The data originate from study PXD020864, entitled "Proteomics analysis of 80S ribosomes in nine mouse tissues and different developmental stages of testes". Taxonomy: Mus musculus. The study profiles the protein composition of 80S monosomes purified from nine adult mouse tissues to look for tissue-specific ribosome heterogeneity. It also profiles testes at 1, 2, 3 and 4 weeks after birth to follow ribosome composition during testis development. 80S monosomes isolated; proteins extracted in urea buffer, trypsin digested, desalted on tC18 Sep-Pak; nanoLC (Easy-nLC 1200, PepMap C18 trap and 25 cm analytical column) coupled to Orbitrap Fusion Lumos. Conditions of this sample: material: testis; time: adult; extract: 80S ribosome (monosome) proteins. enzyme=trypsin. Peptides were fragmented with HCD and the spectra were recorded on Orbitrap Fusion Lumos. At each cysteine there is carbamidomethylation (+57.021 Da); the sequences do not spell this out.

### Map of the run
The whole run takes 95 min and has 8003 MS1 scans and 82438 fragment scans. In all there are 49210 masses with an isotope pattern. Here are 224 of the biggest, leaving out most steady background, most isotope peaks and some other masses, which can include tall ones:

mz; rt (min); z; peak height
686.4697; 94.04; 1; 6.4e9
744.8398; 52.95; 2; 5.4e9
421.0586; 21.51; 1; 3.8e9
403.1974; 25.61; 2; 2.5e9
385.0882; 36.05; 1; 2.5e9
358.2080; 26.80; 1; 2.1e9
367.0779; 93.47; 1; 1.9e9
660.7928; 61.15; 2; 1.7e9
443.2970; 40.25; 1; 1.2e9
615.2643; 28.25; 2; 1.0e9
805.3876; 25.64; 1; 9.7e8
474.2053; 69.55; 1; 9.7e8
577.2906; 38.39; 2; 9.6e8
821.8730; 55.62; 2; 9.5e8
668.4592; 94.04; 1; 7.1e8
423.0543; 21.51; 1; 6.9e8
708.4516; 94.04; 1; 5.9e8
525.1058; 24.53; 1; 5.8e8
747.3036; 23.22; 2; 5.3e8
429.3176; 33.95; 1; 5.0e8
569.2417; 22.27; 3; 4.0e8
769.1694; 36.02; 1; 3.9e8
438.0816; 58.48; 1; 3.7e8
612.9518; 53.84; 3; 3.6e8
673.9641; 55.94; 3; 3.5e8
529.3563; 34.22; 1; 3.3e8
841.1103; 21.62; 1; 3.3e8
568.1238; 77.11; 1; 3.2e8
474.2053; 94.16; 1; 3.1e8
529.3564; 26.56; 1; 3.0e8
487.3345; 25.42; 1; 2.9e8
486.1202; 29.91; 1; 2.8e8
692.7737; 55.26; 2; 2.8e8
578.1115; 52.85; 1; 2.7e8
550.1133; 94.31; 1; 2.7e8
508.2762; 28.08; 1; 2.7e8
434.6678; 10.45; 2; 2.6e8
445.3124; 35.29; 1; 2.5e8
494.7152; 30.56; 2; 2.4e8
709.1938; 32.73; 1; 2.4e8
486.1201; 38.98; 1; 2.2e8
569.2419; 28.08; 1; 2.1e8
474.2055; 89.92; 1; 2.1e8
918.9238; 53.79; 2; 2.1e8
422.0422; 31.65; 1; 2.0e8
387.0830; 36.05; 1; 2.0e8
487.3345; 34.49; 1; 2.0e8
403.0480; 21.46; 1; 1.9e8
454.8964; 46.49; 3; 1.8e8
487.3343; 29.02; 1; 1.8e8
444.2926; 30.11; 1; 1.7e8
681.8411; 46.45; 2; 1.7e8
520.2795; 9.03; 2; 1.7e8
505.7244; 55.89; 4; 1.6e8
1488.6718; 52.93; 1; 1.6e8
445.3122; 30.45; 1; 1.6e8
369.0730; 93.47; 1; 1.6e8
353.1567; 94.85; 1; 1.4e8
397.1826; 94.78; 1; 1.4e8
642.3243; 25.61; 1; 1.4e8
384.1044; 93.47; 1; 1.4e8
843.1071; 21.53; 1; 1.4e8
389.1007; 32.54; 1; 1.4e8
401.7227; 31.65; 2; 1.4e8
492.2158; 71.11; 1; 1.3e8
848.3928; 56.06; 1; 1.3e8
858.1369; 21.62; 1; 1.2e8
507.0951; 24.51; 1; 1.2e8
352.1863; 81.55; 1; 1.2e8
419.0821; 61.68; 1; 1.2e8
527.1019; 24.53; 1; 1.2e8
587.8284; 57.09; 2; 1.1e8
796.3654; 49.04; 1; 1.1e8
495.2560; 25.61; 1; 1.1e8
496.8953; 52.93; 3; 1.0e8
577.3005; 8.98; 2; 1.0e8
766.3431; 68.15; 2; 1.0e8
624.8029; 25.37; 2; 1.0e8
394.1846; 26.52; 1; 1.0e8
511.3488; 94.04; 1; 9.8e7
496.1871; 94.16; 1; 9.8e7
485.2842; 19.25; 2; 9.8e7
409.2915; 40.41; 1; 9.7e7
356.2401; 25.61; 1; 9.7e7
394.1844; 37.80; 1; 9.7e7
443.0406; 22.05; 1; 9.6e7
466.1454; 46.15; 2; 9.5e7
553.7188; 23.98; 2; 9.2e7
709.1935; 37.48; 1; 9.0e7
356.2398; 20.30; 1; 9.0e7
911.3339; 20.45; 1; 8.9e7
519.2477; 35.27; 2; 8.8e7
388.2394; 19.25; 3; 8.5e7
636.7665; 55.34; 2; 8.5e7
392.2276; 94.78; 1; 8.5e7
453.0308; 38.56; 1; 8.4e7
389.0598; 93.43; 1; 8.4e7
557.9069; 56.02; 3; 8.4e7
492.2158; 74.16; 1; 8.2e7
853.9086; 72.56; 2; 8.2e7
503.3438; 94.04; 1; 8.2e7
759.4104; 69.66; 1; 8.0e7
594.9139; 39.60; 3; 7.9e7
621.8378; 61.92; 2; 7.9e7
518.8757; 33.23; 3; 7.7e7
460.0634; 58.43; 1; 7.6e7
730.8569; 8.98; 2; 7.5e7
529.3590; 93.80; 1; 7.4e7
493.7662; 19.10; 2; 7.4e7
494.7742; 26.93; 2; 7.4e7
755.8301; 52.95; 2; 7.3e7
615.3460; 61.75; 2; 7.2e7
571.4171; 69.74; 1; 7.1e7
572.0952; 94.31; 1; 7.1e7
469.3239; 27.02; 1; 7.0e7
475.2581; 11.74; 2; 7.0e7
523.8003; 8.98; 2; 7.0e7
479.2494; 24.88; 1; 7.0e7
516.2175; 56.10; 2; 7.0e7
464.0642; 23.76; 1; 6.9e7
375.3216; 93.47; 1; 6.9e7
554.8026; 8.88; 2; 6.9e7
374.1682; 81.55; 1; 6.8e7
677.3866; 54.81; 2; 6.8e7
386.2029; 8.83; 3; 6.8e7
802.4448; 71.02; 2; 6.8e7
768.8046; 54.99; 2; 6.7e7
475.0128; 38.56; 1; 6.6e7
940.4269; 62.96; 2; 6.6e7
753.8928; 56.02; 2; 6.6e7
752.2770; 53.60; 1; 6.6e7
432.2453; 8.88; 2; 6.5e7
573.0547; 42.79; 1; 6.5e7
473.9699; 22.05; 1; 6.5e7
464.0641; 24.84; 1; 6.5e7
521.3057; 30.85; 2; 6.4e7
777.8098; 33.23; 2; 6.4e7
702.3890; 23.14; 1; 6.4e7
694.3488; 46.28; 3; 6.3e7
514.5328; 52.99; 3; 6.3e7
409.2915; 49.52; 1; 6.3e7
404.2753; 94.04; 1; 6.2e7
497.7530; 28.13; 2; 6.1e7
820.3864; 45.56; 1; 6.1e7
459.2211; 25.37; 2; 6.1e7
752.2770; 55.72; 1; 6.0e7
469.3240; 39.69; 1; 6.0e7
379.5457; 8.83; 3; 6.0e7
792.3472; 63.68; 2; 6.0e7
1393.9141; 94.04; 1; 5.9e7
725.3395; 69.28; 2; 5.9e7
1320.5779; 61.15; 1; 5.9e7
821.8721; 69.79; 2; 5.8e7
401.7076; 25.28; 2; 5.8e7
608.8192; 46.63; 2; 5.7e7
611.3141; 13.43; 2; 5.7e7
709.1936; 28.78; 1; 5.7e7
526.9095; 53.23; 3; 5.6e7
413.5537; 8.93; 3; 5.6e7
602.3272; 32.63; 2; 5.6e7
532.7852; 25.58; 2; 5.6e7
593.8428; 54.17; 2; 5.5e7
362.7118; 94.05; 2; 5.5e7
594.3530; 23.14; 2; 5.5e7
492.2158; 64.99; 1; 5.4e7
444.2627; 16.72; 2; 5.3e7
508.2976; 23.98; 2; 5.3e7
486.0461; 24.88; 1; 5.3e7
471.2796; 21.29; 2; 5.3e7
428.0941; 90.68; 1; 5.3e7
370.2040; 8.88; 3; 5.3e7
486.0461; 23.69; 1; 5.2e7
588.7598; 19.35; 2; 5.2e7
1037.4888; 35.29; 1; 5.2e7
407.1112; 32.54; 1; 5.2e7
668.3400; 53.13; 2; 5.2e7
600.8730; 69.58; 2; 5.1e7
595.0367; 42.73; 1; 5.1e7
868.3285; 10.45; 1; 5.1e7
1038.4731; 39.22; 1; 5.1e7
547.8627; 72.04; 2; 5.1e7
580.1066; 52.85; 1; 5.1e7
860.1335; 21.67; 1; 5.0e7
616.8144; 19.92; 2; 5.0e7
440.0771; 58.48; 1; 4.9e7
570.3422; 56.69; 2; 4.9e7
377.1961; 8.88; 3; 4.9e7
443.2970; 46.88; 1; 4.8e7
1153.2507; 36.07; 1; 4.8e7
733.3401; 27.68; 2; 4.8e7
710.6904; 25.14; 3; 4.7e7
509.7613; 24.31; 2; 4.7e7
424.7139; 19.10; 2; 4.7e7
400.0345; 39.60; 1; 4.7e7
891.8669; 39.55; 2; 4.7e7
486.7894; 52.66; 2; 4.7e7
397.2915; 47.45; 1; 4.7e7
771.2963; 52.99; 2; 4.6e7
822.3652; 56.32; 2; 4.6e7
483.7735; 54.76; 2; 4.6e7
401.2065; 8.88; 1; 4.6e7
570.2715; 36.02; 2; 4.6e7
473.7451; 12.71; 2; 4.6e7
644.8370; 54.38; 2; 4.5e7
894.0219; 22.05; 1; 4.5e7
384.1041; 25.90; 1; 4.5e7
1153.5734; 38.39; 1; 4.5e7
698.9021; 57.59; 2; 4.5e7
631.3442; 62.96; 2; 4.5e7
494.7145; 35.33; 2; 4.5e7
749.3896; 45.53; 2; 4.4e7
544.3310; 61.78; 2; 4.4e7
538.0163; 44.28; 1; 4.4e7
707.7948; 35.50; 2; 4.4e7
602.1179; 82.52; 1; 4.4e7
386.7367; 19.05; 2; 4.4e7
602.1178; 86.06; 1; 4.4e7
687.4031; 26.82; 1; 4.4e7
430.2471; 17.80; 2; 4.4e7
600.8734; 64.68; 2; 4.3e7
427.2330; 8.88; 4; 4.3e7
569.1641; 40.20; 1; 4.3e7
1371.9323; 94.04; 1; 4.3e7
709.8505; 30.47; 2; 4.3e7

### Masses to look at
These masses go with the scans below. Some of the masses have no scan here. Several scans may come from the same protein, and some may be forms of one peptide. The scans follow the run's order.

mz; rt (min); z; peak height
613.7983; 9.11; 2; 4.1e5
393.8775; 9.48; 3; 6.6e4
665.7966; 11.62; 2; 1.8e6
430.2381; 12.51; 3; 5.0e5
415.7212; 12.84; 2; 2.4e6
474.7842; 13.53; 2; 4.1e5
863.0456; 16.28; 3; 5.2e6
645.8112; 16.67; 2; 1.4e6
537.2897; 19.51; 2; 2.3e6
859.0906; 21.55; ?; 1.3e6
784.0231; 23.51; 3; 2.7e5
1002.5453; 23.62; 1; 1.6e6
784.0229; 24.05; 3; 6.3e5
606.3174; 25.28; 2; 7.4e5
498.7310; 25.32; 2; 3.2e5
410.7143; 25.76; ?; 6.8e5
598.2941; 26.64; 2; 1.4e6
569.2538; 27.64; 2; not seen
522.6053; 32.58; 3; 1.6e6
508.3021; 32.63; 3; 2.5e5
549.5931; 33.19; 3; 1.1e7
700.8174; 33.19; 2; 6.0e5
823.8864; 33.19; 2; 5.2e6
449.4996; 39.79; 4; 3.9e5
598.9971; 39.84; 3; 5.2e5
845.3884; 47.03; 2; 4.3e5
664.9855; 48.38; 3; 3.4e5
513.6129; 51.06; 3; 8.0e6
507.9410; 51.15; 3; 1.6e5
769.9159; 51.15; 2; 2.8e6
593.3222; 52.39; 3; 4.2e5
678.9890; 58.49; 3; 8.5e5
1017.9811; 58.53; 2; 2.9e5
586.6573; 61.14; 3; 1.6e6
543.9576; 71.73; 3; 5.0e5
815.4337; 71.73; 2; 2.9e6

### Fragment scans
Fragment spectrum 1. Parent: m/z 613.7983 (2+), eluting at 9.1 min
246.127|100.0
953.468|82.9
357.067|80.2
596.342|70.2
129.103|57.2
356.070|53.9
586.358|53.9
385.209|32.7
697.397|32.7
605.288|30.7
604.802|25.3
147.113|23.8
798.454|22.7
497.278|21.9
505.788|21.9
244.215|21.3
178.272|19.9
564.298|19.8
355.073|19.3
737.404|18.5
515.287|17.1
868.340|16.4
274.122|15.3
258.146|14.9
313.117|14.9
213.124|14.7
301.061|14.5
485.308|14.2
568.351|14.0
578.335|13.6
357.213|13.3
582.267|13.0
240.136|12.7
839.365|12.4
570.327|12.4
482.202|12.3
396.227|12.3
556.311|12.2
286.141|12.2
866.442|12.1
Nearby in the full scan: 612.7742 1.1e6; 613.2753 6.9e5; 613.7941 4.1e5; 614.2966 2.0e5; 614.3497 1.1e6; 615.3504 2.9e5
Call: CISEGQKYGGK
Reliability: 90%
Other candidates: none
Identified fragments:
* 129.103 = y1-H2O
* 147.113 = y1
* 246.127 = a2
* 274.122 = b2
* 604.802 = parent-H2O(2+)
* 605.288 = parent-NH3(2+)
* 737.404 = y7
* 866.442 = y8
* 953.468 = y9

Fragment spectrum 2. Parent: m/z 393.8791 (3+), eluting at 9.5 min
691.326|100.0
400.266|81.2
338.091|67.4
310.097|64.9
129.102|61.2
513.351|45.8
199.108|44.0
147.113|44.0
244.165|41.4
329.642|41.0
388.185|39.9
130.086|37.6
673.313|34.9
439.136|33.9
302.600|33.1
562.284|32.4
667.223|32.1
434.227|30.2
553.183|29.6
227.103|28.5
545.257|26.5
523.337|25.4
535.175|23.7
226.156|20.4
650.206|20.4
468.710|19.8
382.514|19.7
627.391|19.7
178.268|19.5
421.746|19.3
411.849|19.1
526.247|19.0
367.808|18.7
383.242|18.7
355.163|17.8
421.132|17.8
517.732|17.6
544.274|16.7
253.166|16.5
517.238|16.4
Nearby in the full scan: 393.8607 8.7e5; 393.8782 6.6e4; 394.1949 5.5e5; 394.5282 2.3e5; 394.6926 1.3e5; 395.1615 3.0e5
Call: RPRPAPGDGEK
Reliability: 60%
Other candidates: none
Identified fragments:
* 129.102 = y1-H2O
* 130.086 = y1-NH3
* 147.113 = y1
* 673.313 = y7

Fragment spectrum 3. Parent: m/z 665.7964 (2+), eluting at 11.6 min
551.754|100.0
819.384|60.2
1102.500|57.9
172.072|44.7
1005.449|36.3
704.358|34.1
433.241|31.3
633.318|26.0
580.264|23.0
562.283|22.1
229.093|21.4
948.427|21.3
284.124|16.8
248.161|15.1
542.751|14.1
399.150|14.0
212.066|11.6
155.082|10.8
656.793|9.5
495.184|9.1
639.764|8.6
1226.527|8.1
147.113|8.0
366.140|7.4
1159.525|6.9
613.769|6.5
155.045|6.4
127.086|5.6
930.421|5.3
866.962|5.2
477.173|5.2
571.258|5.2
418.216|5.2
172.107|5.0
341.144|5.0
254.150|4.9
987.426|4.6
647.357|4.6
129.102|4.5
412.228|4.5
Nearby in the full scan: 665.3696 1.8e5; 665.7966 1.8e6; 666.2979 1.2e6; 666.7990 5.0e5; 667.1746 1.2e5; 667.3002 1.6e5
Call: NGGPGEDAAEGQTK
Reliability: 99%
Other candidates: none
Identified fragments:
* 127.086 = int(GP-CO)
* 129.102 = y1-H2O
* 147.113 = y1
* 155.045 = b2-NH3
* 155.082 = int(GP)
* 172.072 = b2
* 212.066 = b3-NH3
* 229.093 = b3
* 248.161 = y2
* 284.124 = int(PGE)
* 341.144 = int(GPGE)
* 366.140 = b5-NH3
* 399.150 = int(PGED)
* 433.241 = y4
* 495.184 = b6-NH3
* 542.751 = y11-H2O(2+)
* 551.754 = y11(2+)
* 562.283 = y5
* 571.258 = y12-H2O(2+)
* 580.264 = y12(2+)
* 633.318 = y6
* 656.793 = parent-H2O(2+)
* 704.358 = y7
* 819.384 = y8
* 930.421 = y9-H2O
* 948.427 = y9
* 1005.449 = y10
* 1102.500 = y11
* 1159.525 = y12

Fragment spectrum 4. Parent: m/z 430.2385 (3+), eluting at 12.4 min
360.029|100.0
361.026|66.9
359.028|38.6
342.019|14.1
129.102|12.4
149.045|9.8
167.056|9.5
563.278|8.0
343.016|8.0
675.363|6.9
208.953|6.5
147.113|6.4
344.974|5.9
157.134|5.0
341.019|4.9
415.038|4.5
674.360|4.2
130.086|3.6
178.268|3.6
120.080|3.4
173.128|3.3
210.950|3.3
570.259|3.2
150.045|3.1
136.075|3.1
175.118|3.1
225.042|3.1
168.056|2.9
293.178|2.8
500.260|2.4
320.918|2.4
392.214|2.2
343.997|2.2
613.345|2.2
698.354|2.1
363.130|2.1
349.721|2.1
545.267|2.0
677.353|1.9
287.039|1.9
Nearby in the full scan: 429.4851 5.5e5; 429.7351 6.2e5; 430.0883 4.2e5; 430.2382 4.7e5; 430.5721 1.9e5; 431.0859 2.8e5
Call: SKHFLLGNSSAK
Reliability: 90%
Other candidates: none
Identified fragments:
* 120.080 = immonium F
* 129.102 = y1-H2O
* 130.086 = y1-NH3
* 147.113 = y1
* 392.214 = y4
* 500.260 = b4
* 545.267 = y6-H2O
* 563.278 = y6
* 613.345 = b5

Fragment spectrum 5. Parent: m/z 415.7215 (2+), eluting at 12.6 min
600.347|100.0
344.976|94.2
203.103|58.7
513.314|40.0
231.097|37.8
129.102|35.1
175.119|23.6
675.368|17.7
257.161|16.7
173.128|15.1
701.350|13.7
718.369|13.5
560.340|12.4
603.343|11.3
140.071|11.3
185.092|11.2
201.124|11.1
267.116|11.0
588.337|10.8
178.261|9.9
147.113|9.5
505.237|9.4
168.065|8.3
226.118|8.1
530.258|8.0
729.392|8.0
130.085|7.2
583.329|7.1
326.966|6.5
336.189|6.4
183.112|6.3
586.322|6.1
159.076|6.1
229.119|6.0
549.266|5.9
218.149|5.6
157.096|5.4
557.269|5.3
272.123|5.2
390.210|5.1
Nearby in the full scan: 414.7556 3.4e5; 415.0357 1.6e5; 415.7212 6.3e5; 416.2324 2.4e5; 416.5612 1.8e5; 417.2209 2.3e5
Call: TESPQLR
Reliability: 90%
Other candidates: none
Identified fragments:
* 157.096 = int(SP-CO)
* 175.119 = y1
* 185.092 = int(SP)
* 203.103 = a2
* 226.118 = int(PQ)
* 231.097 = b2
* 257.161 = y4(2+)
* 513.314 = y4
* 600.347 = y5
* 729.392 = y6

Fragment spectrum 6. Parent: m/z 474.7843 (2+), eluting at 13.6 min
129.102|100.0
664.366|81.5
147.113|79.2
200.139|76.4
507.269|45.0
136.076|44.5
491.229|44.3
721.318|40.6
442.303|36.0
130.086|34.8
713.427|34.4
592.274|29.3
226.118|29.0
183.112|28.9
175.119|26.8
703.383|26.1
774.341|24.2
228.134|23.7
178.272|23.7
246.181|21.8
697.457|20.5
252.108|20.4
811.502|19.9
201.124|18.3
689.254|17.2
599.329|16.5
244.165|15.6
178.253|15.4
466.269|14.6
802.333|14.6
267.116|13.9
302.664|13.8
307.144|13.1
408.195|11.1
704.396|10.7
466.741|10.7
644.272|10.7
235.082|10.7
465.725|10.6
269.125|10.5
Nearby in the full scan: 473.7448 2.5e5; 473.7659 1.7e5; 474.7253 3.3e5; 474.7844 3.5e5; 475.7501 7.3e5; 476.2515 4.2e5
Call: HNGVVPVVK
Reliability: 99%
Other candidates: none
Identified fragments:
* 129.102 = y1-H2O
* 130.086 = y1-NH3
* 147.113 = y1
* 235.082 = b2-NH3
* 246.181 = y2
* 252.108 = b2
* 302.664 = b6(2+)
* 408.195 = b4
* 442.303 = y4
* 466.269 = parent-NH3(2+)
* 507.269 = b5
* 697.457 = y7
* 703.383 = b7
* 811.502 = y8

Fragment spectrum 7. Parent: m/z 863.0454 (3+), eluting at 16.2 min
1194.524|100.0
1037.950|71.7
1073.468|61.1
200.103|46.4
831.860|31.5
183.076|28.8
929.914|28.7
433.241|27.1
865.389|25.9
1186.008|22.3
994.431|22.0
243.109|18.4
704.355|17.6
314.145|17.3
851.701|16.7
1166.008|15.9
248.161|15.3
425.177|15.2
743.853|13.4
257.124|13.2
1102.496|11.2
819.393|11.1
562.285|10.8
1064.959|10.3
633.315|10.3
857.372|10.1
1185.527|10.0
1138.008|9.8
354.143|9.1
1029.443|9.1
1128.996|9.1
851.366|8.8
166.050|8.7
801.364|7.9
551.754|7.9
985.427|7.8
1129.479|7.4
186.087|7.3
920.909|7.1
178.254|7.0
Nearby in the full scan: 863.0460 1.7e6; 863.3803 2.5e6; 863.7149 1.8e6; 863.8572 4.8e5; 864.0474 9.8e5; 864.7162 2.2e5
Relative to scan 3, the neutral mass is about 1256.54 Da heavier. Shared peaks include scan 3's y2, y4, y5, y6, y7, y8, y11 and y11(2+).
Call: AQGGQASEEGADRNGGPGEDAAEGQTK
Reliability: 99%
Other candidates: none
Identified fragments:
* 183.076 = b2-NH3
* 186.087 = int(QG)
* 200.103 = b2
* 243.109 = int(QGG)
* 248.161 = y2
* 257.124 = b3
* 314.145 = b4
* 425.177 = b5-NH3
* 433.241 = y4
* 551.754 = y11(2+)
* 562.285 = y5
* 633.315 = y6
* 704.355 = y7
* 743.853 = y15(2+)
* 801.364 = y16(2+)
* 819.393 = y8
* 857.372 = parent-NH3(3+)
* 865.389 = y18(2+)
* 920.909 = y19-H2O(2+)
* 929.914 = y19(2+)
* 985.427 = y20-H2O(2+)
* 994.431 = y20(2+)
* 1029.443 = y21-NH3(2+)
* 1037.950 = y21(2+)
* 1064.959 = y22-NH3(2+)
* 1073.468 = y22(2+)
* 1102.496 = y11
* 1128.996 = y23-NH3(2+)
* 1166.008 = y24(2+)
* 1185.527 = y25-H2O(2+)
* 1186.008 = y25-NH3(2+)
* 1194.524 = y25(2+)

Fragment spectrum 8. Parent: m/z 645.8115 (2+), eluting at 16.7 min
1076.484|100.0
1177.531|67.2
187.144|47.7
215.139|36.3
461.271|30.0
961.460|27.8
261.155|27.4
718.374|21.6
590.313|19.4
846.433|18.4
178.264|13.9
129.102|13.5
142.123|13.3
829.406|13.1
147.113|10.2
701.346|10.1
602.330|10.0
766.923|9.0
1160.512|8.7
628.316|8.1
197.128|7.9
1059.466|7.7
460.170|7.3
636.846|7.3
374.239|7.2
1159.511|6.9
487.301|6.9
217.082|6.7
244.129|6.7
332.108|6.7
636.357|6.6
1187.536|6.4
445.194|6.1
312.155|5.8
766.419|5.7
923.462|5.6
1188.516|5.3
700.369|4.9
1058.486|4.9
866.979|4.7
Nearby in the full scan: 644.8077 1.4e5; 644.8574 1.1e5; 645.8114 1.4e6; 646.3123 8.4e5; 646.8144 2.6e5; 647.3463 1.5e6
Call: ITDDQQESLNK
Reliability: 99%
Other candidates: none
Identified fragments:
* 129.102 = y1-H2O
* 147.113 = y1
* 187.144 = a2
* 197.128 = b2-H2O
* 215.139 = b2
* 217.082 = int(TD)
* 244.129 = y2-NH3
* 261.155 = y2
* 312.155 = b3-H2O
* 332.108 = int(TDD)
* 374.239 = y3
* 445.194 = b4
* 460.170 = int(TDDQ)
* 461.271 = y4
* 590.313 = y5
* 700.369 = y6-H2O
* 701.346 = y6-NH3
* 718.374 = y6
* 829.406 = y7-NH3
* 846.433 = y7
* 961.460 = y8
* 1059.466 = y9-NH3
* 1076.484 = y9
* 1159.511 = y10-H2O
* 1160.512 = y10-NH3
* 1177.531 = y10

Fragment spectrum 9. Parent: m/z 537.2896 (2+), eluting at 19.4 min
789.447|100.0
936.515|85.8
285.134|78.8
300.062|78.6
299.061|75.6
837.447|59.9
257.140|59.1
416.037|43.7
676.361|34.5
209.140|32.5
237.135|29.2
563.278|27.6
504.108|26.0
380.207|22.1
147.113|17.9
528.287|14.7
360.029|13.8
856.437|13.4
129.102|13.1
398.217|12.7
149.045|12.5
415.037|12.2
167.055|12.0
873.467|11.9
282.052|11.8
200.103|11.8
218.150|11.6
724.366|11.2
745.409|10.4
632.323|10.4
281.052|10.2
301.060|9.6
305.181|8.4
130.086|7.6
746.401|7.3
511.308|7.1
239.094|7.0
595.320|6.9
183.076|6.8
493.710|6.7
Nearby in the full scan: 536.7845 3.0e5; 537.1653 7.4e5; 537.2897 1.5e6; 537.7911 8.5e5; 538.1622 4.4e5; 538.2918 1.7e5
Relative to scan 4, this peptide measures about 215.13 Da lighter. Recurring here: scan 4's y1 and y6. Shifted by that mass: that scan's b4 to 285.134 (b2 here), b5 to 398.217 (b3 here).
Call: HFLLGNSSAK
Reliability: 99%
Other candidates: none
Identified fragments:
* 129.102 = y1-H2O
* 130.086 = y1-NH3
* 147.113 = y1
* 218.150 = y2
* 257.140 = a2
* 285.134 = b2
* 305.181 = y3
* 380.207 = b3-H2O
* 398.217 = b3
* 511.308 = b4
* 528.287 = parent-H2O(2+)
* 563.278 = y6
* 676.361 = y7
* 789.447 = y8
* 856.437 = b8
* 936.515 = y9

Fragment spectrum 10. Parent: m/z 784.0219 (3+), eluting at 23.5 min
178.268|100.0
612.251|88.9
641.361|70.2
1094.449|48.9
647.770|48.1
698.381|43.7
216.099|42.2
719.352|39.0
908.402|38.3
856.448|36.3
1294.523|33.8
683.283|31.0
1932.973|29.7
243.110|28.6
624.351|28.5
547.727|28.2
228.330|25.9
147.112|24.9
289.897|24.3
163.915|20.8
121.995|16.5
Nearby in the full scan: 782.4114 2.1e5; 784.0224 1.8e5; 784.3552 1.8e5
Call: NQEAGHEAAGEEAAEASGPPEK[Carbamyl]K
Reliability: 35%
Other candidates: none
Identified fragments:
* 147.112 = y1
* 216.099 = int(ASG)
* 243.110 = b2
* 547.727 = b11(2+)
* 612.251 = b12(2+)
* 641.361 = y5
* 647.770 = b13(2+)
* 683.283 = b14(2+)
* 698.381 = y6
* 856.448 = y8
* 908.402 = b9
* 1094.449 = b11
* 1294.523 = b13

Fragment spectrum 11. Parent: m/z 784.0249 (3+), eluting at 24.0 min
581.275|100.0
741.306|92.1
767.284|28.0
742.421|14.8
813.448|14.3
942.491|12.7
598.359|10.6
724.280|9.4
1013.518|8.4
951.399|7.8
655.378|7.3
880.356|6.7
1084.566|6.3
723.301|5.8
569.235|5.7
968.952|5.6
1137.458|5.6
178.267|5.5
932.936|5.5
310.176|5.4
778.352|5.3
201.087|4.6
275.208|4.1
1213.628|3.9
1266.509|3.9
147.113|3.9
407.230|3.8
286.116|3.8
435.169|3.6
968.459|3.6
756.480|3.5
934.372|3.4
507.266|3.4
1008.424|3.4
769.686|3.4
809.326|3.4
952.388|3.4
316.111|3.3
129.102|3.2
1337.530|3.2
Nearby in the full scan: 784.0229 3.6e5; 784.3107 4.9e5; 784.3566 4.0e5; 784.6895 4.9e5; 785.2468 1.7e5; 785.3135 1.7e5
Call: [Carbamyl]-NQEAGHEAAGEEAAEASGPPEKK
Reliability: 85%
Other candidates: none
Identified fragments:
* 129.102 = y1-H2O
* 147.113 = y1
* 275.208 = y2
* 286.116 = b2
* 407.230 = y8(2+)
* 507.266 = y10(2+)
* 569.235 = b11(2+)
* 598.359 = y5
* 655.378 = y6
* 742.421 = y7
* 778.352 = parent-NH3(3+)
* 809.326 = b7
* 813.448 = y8
* 880.356 = b8
* 932.936 = y19(2+)
* 934.372 = b9-NH3
* 942.491 = y9
* 951.399 = b9
* 968.459 = y20(2+)
* 1008.424 = b10
* 1013.518 = y10
* 1084.566 = y11
* 1137.458 = b11
* 1213.628 = y12
* 1266.509 = b12
* 1337.530 = b13

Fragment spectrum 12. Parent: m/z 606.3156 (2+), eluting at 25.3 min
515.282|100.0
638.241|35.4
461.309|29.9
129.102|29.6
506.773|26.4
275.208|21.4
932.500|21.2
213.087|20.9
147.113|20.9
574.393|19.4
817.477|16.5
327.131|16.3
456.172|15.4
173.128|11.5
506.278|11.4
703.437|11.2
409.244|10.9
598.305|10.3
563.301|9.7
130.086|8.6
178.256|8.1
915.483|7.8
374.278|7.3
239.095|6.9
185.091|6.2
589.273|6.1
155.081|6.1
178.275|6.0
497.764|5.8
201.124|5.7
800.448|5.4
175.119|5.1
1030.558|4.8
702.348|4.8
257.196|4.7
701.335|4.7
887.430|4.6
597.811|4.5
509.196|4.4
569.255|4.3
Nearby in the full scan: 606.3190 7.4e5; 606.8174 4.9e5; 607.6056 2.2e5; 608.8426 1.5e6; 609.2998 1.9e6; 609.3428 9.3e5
Call: [Gln->pyro-Glu]-QAPDNEISVKK
Reliability: 99%
Other candidates: none
Identified fragments:
* 129.102 = y1-H2O
* 130.086 = y1-NH3
* 147.113 = y1
* 155.081 = a2
* 173.128 = int(IS-CO)
* 185.091 = int(PD-CO)
* 201.124 = int(IS)
* 213.087 = int(PD)
* 257.196 = y2-H2O
* 275.208 = y2
* 327.131 = int(PDN)
* 374.278 = y3
* 409.244 = y7(2+)
* 456.172 = int(PDNE)
* 461.309 = y4
* 506.278 = y9-H2O(2+)
* 506.773 = y9-NH3(2+)
* 509.196 = b5
* 515.282 = y9(2+)
* 569.255 = int(PDNEI)
* 574.393 = y5
* 597.811 = parent-NH3(2+)
* 638.241 = b6
* 703.437 = y6
* 800.448 = y7-NH3
* 817.477 = y7
* 915.483 = y8-NH3
* 932.500 = y8

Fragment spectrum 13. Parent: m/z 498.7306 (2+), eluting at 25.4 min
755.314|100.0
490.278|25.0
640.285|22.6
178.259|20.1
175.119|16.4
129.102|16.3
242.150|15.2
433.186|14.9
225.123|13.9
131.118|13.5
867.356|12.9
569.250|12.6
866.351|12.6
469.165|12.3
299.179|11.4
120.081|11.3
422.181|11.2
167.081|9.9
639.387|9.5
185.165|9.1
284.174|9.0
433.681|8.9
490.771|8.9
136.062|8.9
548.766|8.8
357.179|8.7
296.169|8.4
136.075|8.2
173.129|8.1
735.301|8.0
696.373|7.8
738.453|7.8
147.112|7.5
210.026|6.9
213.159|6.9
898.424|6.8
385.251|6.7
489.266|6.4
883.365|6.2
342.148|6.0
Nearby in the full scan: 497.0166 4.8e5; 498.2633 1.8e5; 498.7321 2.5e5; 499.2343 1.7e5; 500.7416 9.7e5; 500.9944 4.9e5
Call: LQDAFCSR
Reliability: 99%
Other candidates: none
Identified fragments:
* 120.081 = immonium F
* 175.119 = y1
* 225.123 = b2-NH3
* 242.150 = b2
* 357.179 = b3
* 422.181 = y3
* 433.186 = y7-H2O(2+)
* 433.681 = y7-NH3(2+)
* 569.250 = y4
* 640.285 = y5
* 755.314 = y6
* 866.351 = y7-NH3
* 867.356 = y7-NH3 13C
* 883.365 = y7

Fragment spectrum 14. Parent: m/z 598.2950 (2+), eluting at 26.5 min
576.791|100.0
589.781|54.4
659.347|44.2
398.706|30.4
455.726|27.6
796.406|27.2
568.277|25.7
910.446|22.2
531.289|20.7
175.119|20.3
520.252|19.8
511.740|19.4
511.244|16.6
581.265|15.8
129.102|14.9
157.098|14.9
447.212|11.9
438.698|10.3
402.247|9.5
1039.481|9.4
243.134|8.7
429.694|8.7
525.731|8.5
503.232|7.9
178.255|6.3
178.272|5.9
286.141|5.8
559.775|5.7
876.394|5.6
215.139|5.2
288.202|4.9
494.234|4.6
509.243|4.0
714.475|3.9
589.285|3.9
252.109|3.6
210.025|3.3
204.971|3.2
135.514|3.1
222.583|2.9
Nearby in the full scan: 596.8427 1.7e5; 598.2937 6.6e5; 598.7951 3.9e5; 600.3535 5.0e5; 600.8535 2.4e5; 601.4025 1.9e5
Call: [Carbamyl]-LENHQENLR
Reliability: 90%
Other candidates: none
Identified fragments:
* 129.102 = a1
* 157.098 = b1
* 175.119 = y1
* 252.109 = int(NH)
* 286.141 = b2
* 288.202 = y2
* 398.706 = y6(2+)
* 402.247 = y3
* 447.212 = y7-NH3(2+)
* 455.726 = y7(2+)
* 511.244 = b8(2+)
* 511.740 = y8-NH3(2+)
* 520.252 = y8(2+)
* 531.289 = y4
* 589.285 = parent-H2O(2+)
* 589.781 = parent-NH3(2+)
* 659.347 = y5
* 796.406 = y6
* 910.446 = y7
* 1039.481 = y8

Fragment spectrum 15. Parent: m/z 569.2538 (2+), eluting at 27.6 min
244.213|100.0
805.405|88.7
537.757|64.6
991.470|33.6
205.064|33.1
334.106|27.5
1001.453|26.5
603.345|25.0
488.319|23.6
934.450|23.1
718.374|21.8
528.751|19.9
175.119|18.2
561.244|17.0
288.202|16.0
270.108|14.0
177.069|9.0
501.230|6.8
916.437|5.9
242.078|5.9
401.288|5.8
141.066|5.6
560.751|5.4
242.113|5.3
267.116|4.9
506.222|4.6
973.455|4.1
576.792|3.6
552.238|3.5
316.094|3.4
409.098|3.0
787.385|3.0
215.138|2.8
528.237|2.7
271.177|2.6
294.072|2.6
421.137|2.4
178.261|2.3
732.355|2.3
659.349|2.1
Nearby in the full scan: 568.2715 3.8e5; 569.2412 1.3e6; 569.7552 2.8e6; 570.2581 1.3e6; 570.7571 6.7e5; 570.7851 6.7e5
Call: unassigned

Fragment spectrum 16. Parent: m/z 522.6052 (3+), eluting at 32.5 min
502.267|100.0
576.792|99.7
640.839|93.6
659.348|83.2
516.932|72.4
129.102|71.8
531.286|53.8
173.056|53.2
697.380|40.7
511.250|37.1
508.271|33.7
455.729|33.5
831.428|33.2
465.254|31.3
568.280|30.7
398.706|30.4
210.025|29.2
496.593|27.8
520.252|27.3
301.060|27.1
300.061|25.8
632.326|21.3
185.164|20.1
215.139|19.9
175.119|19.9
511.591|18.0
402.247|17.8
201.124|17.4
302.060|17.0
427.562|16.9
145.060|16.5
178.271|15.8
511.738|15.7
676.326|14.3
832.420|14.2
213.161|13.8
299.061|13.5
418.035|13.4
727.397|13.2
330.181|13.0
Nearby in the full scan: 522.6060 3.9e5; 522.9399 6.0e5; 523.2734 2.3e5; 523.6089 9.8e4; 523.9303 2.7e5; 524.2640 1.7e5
Compared with scan 14, this peptide measures about 370.22 Da heavier. Shared peaks include that scan's y1, y3, y4, y5, y6(2+), y7(2+) and y8(2+).
Call: [Carbamyl]-ELKLENHQENLR
Reliability: 90%
Other candidates: none
Identified fragments:
* 145.060 = a1
* 173.056 = b1
* 175.119 = y1
* 330.181 = y5(2+)
* 398.706 = y6(2+)
* 402.247 = y3
* 427.562 = y10(3+)
* 455.729 = y7(2+)
* 465.254 = y11(3+)
* 511.250 = y8-H2O(2+)
* 511.738 = y8-NH3(2+)
* 516.932 = parent-NH3(3+)
* 520.252 = y8(2+)
* 531.286 = y4
* 568.280 = y9-NH3(2+)
* 576.792 = y9(2+)
* 632.326 = y10-NH3(2+)
* 640.839 = y10(2+)
* 659.348 = y5
* 697.380 = y11(2+)

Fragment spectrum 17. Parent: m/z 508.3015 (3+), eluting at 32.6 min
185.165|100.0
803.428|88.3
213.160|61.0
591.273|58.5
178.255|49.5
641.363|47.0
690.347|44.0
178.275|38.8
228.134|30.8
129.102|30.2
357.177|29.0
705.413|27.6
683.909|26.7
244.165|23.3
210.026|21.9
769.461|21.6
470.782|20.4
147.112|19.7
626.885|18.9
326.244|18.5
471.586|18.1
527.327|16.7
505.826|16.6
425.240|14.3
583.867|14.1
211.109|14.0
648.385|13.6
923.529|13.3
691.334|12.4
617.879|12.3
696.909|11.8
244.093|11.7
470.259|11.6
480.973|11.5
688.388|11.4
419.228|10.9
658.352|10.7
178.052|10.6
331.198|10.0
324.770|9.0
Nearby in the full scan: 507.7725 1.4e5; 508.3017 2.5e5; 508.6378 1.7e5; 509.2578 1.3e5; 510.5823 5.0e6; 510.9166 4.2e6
Call: INELIK[Carbamyl]KPNVSPK
Reliability: 85%
Other candidates: none
Identified fragments:
* 129.102 = y1-H2O
* 147.112 = y1
* 211.109 = b2-NH3
* 228.134 = b2
* 244.165 = y2
* 331.198 = y3
* 357.177 = b3
* 470.259 = b4
* 470.782 = y8(2+)
* 527.327 = y9(2+)
* 583.867 = y10(2+)
* 641.363 = y6
* 648.385 = y11(2+)
* 705.413 = y12(2+)
* 769.461 = y7
* 923.529 = y8-NH3

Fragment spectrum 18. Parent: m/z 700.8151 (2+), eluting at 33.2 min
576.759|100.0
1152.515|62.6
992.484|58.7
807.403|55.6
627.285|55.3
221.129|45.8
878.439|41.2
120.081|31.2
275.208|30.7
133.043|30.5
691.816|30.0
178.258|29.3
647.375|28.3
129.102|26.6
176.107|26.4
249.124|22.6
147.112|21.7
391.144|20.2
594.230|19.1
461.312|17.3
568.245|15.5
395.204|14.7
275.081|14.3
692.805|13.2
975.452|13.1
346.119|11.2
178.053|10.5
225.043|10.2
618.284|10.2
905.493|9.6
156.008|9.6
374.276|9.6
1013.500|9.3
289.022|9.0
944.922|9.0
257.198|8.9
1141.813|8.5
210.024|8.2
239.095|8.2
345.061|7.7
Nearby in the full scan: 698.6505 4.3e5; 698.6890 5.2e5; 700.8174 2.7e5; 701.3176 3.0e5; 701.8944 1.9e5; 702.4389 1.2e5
Call: FTCNACGESVKK
Reliability: 99%
Other candidates: none
Identified fragments:
* 120.081 = immonium F
* 129.102 = y1-H2O
* 133.043 = immonium C(cam)
* 147.112 = y1
* 221.129 = a2
* 249.124 = b2
* 257.198 = y2-H2O
* 275.081 = int(CN)
* 275.208 = y2
* 346.119 = int(CNA)
* 374.276 = y3
* 391.144 = b3-H2O
* 395.204 = y7-H2O(2+)
* 461.312 = y4
* 568.245 = y10-NH3(2+)
* 576.759 = y10(2+)
* 594.230 = b5
* 618.284 = y11-H2O(2+)
* 627.285 = y11(2+)
* 647.375 = y6
* 691.816 = parent-H2O(2+)
* 807.403 = y7
* 878.439 = y8
* 975.452 = y9-NH3
* 992.484 = y9
* 1152.515 = y10

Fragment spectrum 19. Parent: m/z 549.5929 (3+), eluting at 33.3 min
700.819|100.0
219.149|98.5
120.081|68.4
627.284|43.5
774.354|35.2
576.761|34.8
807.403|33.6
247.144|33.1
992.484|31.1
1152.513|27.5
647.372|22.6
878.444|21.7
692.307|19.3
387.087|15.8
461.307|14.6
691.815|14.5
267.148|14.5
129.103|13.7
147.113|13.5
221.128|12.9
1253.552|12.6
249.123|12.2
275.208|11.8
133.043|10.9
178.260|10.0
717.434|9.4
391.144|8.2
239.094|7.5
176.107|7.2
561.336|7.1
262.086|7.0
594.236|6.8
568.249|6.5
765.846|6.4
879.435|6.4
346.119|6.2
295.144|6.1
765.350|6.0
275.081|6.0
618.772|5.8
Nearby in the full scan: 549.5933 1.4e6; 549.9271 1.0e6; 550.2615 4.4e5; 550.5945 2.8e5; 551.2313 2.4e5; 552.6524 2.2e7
Compared with scan 18, the neutral mass is about 246.14 Da heavier. The two peak together, so the shorter may have broken off the longer in the ion source. Shared peaks include that scan's y4, y6, y7, y8, y9, y10, y10(2+) and y11(2+).
Call: VFFTCNACGESVKK
Reliability: 99%
Other candidates: none
Identified fragments:
* 120.081 = immonium F
* 129.103 = y1-H2O
* 133.043 = immonium C(cam)
* 147.113 = y1
* 219.149 = a2
* 221.128 = int(FT-CO)
* 247.144 = b2
* 249.123 = int(FT)
* 262.086 = int(TC)
* 267.148 = int(FF-CO)
* 275.081 = int(CN)
* 275.208 = y2
* 295.144 = int(FF)
* 346.119 = int(CNA)
* 461.307 = y4
* 568.249 = y10-NH3(2+)
* 576.761 = y10(2+)
* 618.772 = y11-NH3(2+)
* 627.284 = y11(2+)
* 647.372 = y6
* 691.815 = y12-H2O(2+)
* 692.307 = y12-NH3(2+)
* 700.819 = y12(2+)
* 765.350 = y13-H2O(2+)
* 765.846 = y13-NH3(2+)
* 774.354 = y13(2+)
* 807.403 = y7
* 878.444 = y8
* 992.484 = y9
* 1152.513 = y10
* 1253.552 = y11

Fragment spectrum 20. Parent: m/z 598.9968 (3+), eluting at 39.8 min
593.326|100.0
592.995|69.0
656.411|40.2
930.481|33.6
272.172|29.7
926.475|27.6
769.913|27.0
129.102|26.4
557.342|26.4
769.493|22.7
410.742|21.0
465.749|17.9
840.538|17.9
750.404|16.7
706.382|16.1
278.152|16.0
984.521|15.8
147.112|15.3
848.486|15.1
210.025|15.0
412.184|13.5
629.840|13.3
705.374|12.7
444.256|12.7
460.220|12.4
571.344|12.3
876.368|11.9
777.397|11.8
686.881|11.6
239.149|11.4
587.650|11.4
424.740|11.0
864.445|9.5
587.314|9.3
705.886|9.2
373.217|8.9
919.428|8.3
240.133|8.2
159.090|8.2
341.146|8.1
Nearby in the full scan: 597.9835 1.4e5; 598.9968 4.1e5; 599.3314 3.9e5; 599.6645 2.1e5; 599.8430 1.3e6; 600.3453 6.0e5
Call: QKQNRPIPQWIQMK
Reliability: 90%
Other candidates: none
Identified fragments:
* 129.102 = y1-H2O
* 147.112 = y1
* 159.090 = immonium W
* 239.149 = b2-H2O
* 240.133 = b2-NH3
* 278.152 = y2
* 424.740 = b7-NH3(2+)
* 465.749 = y7(2+)
* 592.995 = parent-H2O(3+)
* 593.326 = parent-NH3(3+)
* 629.840 = b10-H2O(2+)
* 686.881 = b11-NH3(2+)
* 705.374 = y5
* 705.886 = y11(2+)
* 750.404 = b12-H2O(2+)
* 769.913 = y12(2+)
* 930.481 = y7
Likely also present: ETQALVLAPTR (2+), giving y3 373.217, y4 444.256, y5 557.342, y6 656.411, y7 769.493

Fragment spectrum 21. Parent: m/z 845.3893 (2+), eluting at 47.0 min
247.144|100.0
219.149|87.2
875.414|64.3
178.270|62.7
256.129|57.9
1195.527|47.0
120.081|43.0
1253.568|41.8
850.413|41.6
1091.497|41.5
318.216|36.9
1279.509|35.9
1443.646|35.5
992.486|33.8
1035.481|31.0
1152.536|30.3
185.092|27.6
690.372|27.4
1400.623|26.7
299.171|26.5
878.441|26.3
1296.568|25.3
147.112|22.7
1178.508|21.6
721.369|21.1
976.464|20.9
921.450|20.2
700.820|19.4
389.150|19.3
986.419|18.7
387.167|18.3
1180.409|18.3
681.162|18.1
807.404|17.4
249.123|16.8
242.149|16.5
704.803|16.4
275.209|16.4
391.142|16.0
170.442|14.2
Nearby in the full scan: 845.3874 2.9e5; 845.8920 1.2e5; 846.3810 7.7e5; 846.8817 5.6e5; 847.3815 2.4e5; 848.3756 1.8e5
Against scan 19, the neutral mass is about 43.01 Da heavier. Recurring here: that scan's b2 and y1. Moved by the same mass: that scan's y2 to 318.216, y6 to 690.372, y7 to 850.413, y8 to 921.450, y9 to 1035.481.
Call: VFFTCNACGESVK[Carbamyl]K
Reliability: 85%
Other candidates: none
Identified fragments:
* 120.081 = immonium F
* 147.112 = y1
* 219.149 = a2
* 247.144 = b2
* 249.123 = int(FT)
* 318.216 = y2
* 690.372 = y6
* 850.413 = y7
* 921.450 = y8
* 1035.481 = y9
* 1178.508 = y10-NH3
* 1195.527 = y10
* 1296.568 = y11
* 1443.646 = y12

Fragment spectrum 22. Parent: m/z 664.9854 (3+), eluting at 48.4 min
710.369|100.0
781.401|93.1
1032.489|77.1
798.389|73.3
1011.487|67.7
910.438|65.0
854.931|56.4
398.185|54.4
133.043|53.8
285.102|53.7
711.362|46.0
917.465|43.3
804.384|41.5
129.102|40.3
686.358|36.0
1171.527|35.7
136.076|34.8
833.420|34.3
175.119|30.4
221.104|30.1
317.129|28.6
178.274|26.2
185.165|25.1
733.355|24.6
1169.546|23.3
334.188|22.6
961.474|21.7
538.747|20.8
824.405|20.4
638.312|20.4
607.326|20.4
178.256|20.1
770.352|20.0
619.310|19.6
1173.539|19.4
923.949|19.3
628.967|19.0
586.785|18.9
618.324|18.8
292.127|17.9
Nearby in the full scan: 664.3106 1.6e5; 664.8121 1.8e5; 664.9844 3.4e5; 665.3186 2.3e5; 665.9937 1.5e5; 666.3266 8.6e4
Call: M[Oxidation]HLPESLHDLADNETVR
Reliability: 99%
Other candidates: none
Identified fragments:
* 175.119 = y1
* 221.104 = b2-CH4SO
* 285.102 = b2
* 334.188 = b3-CH4SO
* 398.185 = b3
* 538.747 = b9(2+)
* 618.324 = y5
* 733.355 = y6
* 798.389 = y14(2+)
* 804.384 = y7
* 824.405 = b7
* 854.931 = y15(2+)
* 917.465 = y8
* 961.474 = b8
* 1032.489 = y9
* 1169.546 = y10

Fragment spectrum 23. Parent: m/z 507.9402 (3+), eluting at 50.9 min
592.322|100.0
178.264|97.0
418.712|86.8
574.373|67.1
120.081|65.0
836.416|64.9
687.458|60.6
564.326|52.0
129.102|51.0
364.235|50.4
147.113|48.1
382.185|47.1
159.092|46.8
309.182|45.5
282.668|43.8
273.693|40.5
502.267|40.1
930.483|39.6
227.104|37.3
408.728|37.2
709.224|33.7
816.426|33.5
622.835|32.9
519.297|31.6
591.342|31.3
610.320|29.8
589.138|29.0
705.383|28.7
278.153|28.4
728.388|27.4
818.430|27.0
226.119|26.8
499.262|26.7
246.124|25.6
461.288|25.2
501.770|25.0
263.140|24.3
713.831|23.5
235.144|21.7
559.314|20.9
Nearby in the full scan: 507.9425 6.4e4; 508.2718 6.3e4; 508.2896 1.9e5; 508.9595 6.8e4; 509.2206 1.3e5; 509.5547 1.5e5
Against scan 20, this peptide measures about 273.17 Da lighter. Recurring here: scan 20's y1, y2, y5 and y7.
Call: [Gln->pyro-Glu]-QNRPIPQWIQMK
Reliability: 90%
Other candidates: none
Identified fragments:
* 129.102 = y1-H2O
* 147.113 = y1
* 159.092 = immonium W
* 278.153 = y2
* 382.185 = b3
* 502.267 = b8(2+)
* 519.297 = y4
* 564.326 = a5
* 592.322 = b5
* 622.835 = b10(2+)
* 705.383 = y5
* 930.483 = y7
Likely also present: LLHPIIPEQSTFK (3+), giving b3 364.235, b4 461.288, b5 574.373, y5 610.320, b6 687.458, y7 836.416

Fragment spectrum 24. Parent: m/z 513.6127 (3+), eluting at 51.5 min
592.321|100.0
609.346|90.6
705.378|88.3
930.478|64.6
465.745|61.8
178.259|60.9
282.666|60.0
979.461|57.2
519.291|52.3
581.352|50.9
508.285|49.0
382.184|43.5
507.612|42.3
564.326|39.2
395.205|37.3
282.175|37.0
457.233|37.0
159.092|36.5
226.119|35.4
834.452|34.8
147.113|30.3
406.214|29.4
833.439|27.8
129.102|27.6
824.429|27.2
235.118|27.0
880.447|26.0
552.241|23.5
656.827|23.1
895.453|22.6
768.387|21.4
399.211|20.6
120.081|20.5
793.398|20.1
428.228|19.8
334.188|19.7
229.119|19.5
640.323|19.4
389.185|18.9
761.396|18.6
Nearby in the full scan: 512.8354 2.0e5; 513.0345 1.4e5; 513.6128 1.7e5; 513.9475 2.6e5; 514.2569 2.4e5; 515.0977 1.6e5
Compared with scan 23, the neutral mass is about 17.02 Da heavier. The peaks in common include that scan's y1, y4, y5 and y7. Moved by the same mass: that scan's b3 to 399.211, b5 to 609.346.
Call: QNRPIPQWIQMK
Reliability: 99%
Other candidates: none
Identified fragments:
* 129.102 = y1-H2O
* 147.113 = y1
* 159.092 = immonium W
* 226.119 = int(PQ)
* 382.184 = b3-NH3
* 389.185 = y3-NH3
* 399.211 = b3
* 406.214 = y3
* 428.228 = int(QWI)
* 457.233 = y7-NH3(2+)
* 465.745 = y7(2+)
* 507.612 = parent-H2O(3+)
* 519.291 = y4
* 581.352 = a5
* 592.321 = b5-NH3
* 609.346 = b5
* 705.378 = y5
* 833.439 = y6
* 834.452 = b7
* 930.478 = y7

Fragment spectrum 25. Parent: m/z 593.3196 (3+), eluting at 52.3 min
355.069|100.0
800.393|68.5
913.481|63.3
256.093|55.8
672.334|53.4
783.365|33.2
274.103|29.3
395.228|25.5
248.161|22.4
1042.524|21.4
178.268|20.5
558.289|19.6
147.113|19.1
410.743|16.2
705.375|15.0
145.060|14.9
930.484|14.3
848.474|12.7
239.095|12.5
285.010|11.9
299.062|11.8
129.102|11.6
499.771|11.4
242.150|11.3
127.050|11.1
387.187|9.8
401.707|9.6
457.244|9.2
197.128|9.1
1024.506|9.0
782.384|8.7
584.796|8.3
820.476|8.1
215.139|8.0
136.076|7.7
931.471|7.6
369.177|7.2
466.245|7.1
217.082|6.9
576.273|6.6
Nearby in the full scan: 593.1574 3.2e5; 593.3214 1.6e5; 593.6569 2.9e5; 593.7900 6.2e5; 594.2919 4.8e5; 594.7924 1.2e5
Compared with scan 20, this peptide measures about 17.03 Da lighter. Shared peaks include that scan's y1, y5 and y7.
Call: [Gln->pyro-Glu]-QKQNRPIPQWIQMK
Reliability: 60%
Other candidates: none
Identified fragments:
* 129.102 = y1-H2O
* 147.113 = y1
* 705.375 = y5
* 820.476 = a7
* 848.474 = b7
* 930.484 = y7

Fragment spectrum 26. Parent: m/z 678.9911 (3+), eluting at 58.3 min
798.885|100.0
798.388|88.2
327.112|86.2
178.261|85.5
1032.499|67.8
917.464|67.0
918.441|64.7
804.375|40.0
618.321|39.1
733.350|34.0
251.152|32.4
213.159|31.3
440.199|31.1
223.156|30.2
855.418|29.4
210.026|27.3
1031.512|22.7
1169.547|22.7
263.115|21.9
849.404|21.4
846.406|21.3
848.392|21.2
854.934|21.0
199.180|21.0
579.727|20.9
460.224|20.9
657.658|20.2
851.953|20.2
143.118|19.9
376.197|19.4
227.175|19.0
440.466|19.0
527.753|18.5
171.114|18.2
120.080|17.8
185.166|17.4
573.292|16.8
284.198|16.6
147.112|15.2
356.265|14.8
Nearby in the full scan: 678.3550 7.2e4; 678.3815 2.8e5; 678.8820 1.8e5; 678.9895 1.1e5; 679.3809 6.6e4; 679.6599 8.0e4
Compared with scan 22, this peptide measures about 42.02 Da heavier. Shared peaks include that scan's y5, y6, y7, y8, y9, y10, y14(2+) and y15(2+). Shifted by that mass: that scan's b2 to 327.112, b3 to 440.199.
Call: [Acetyl]-M[Oxidation]HLPESLHDLADNETVR
Reliability: 99%
Other candidates: none
Identified fragments:
* 223.156 = int(HL-CO)
* 251.152 = int(HL)
* 263.115 = b2-CH4SO
* 327.112 = b2
* 376.197 = b3-CH4SO
* 440.199 = b3
* 618.321 = y5
* 657.658 = parent-CH4SO(3+)
* 733.350 = y6
* 798.388 = y14(2+)
* 798.885 = y14(2+) 13C
* 804.375 = y7
* 846.406 = y15-NH3(2+)
* 848.392 = b7-H2O
* 854.934 = y15(2+)
* 917.464 = y8
* 1032.499 = y9
* 1169.547 = y10

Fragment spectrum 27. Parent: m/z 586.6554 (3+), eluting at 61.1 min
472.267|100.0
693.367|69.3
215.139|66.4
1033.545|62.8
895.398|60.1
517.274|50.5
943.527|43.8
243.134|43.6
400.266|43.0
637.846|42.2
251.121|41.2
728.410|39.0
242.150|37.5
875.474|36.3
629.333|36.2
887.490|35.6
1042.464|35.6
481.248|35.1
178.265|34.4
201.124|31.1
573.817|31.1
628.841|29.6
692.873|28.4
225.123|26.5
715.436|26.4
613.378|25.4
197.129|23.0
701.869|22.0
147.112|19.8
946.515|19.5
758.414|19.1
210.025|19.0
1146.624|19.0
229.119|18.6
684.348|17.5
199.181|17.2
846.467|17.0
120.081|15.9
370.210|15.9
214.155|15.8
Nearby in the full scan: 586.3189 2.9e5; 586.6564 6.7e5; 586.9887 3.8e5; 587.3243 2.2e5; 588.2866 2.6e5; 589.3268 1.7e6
Call: ELLQQISAFDNVPRK
Reliability: 99%
Other candidates: none
Identified fragments:
* 120.081 = immonium F
* 147.112 = y1
* 197.129 = int(VP)
* 201.124 = int(IS)
* 214.155 = int(LQ-CO)
* 215.139 = a2
* 225.123 = b2-H2O
* 242.150 = int(LQ)
* 243.134 = b2
* 370.210 = int(LQQ)
* 400.266 = y3
* 517.274 = y9(2+)
* 573.817 = y10(2+)
* 613.378 = y5
* 628.841 = y11-H2O(2+)
* 629.333 = y11-NH3(2+)
* 637.846 = y11(2+)
* 692.873 = y12-H2O(2+)
* 693.367 = y12-NH3(2+)
* 701.869 = y12(2+)
* 728.410 = y6
* 758.414 = y13(2+)
* 875.474 = y7
* 946.515 = y8
* 1033.545 = y9
* 1146.624 = y10

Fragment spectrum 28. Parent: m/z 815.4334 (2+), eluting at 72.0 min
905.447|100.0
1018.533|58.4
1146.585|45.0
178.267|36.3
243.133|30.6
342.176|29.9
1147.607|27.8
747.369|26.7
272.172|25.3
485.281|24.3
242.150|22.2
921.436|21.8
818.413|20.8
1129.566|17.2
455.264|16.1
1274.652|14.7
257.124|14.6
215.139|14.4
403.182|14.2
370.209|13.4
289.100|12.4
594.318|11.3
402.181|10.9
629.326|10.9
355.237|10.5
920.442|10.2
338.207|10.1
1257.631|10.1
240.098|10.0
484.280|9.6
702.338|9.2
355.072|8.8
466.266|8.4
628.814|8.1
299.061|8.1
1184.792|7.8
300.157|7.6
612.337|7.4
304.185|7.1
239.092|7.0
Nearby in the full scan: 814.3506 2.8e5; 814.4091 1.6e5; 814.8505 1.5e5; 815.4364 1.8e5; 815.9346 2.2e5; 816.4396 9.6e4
Compared with scan 27, this peptide measures about 128.09 Da lighter. The peaks in common include scan 27's b2. Shifted by that mass: that scan's y3 to 272.172 (y2 here), y5 to 485.281 (y4 here), y7 to 747.369 (y6 here), y8 to 818.413 (y7 here), y9 to 905.447 (y8 here).
Call: ELLQQISAFDNVPR
Reliability: 99%
Other candidates: none
Identified fragments:
* 215.139 = a2
* 242.150 = int(LQ)
* 243.133 = b2
* 257.124 = int(QQ)
* 272.172 = y2
* 338.207 = b3-H2O
* 370.209 = int(LQQ)
* 466.266 = b4-H2O
* 484.280 = b4
* 485.281 = y4
* 594.318 = b5-H2O
* 612.337 = b5
* 628.814 = y11-H2O(2+)
* 629.326 = y11-NH3(2+)
* 747.369 = y6
* 818.413 = y7
* 905.447 = y8
* 1018.533 = y9
* 1129.566 = y10-NH3
* 1146.585 = y10
* 1257.631 = y11-NH3
* 1274.652 = y11

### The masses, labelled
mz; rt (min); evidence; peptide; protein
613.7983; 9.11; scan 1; CISEGQKYGGK; Lyar
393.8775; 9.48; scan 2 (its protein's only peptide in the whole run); RPRPAPGDGEK (uncertain); Phf23, if the peptide is right (rests on one peptide)
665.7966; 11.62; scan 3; NGGPGEDAAEGQTK; Lyar
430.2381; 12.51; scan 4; SKHFLLGNSSAK; Syngr4
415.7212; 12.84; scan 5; TESPQLR; Syngr4
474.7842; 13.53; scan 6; HNGVVPVVK; Lars1
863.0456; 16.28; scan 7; AQGGQASEEGADRNGGPGEDAAEGQTK; Lyar
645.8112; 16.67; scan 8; ITDDQQESLNK; Ssb
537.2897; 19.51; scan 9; HFLLGNSSAK; Syngr4
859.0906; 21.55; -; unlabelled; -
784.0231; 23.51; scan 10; NQEAGHEAAGEEAAEASGPPEK[Carbamyl]K (only a guess); Lyar, if the peptide is right
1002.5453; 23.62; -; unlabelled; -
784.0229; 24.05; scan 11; [Carbamyl]-NQEAGHEAAGEEAAEASGPPEKK; Lyar
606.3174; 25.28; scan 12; [Gln->pyro-Glu]-QAPDNEISVKK; Lyar
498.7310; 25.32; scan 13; LQDAFCSR; Aspscr1
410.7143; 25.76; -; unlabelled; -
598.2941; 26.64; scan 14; [Carbamyl]-LENHQENLR; Lyar
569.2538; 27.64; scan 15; unlabelled; -
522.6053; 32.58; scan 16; [Carbamyl]-ELKLENHQENLR; Lyar
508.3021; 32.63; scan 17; INELIK[Carbamyl]KPNVSPK; Lyar
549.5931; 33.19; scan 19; VFFTCNACGESVKK; Lyar
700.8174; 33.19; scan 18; FTCNACGESVKK; Lyar
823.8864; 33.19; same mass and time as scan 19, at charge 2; VFFTCNACGESVKK; Lyar
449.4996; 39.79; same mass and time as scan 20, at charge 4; QKQNRPIPQWIQMK; Rpl39l
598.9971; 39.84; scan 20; QKQNRPIPQWIQMK; Rpl39l
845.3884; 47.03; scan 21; VFFTCNACGESVK[Carbamyl]K; Lyar
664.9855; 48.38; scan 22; M[Oxidation]HLPESLHDLADNETVR; Syngr4
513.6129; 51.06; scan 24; QNRPIPQWIQMK; Rpl39l
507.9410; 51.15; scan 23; [Gln->pyro-Glu]-QNRPIPQWIQMK; Rpl39l
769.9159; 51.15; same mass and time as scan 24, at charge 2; QNRPIPQWIQMK; Rpl39l
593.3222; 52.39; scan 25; [Gln->pyro-Glu]-QKQNRPIPQWIQMK (uncertain); Rpl39l, if the peptide is right
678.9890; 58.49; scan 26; [Acetyl]-M[Oxidation]HLPESLHDLADNETVR; Syngr4
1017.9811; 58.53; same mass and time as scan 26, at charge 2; [Acetyl]-M[Oxidation]HLPESLHDLADNETVR; Syngr4
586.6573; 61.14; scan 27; ELLQQISAFDNVPRK; Lyar
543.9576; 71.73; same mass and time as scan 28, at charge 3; ELLQQISAFDNVPR; Lyar
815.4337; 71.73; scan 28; ELLQQISAFDNVPR; Lyar

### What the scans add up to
- Scans 1, 3, 7, 11, 12, 14, 16, 17, 18, 19, 21, 27 and 28: 12 peptides of Cell growth-regulating nucleolar protein (Lyar, Q08288). These scans cover residues 2-15, 51-61, 81-93, 96-110, 202-213, 223-245, 247-273 and 330-340 of its 388 residues. Scan 10 may belong here too.
- Scans 4, 5, 9, 22 and 26: 4 peptides of Synaptogyrin-4 (Syngr4, Q9Z1L2). These scans cover residues 1-17, 50-56 and 133-144 of its 233 residues.
- Scans 20, 23 and 24: 2 peptides of Large ribosomal subunit protein eL39-like (Rpl39l, Q9CQD0). These scans cover residues 17-30 of its 51 residues. Scan 25 may belong here too.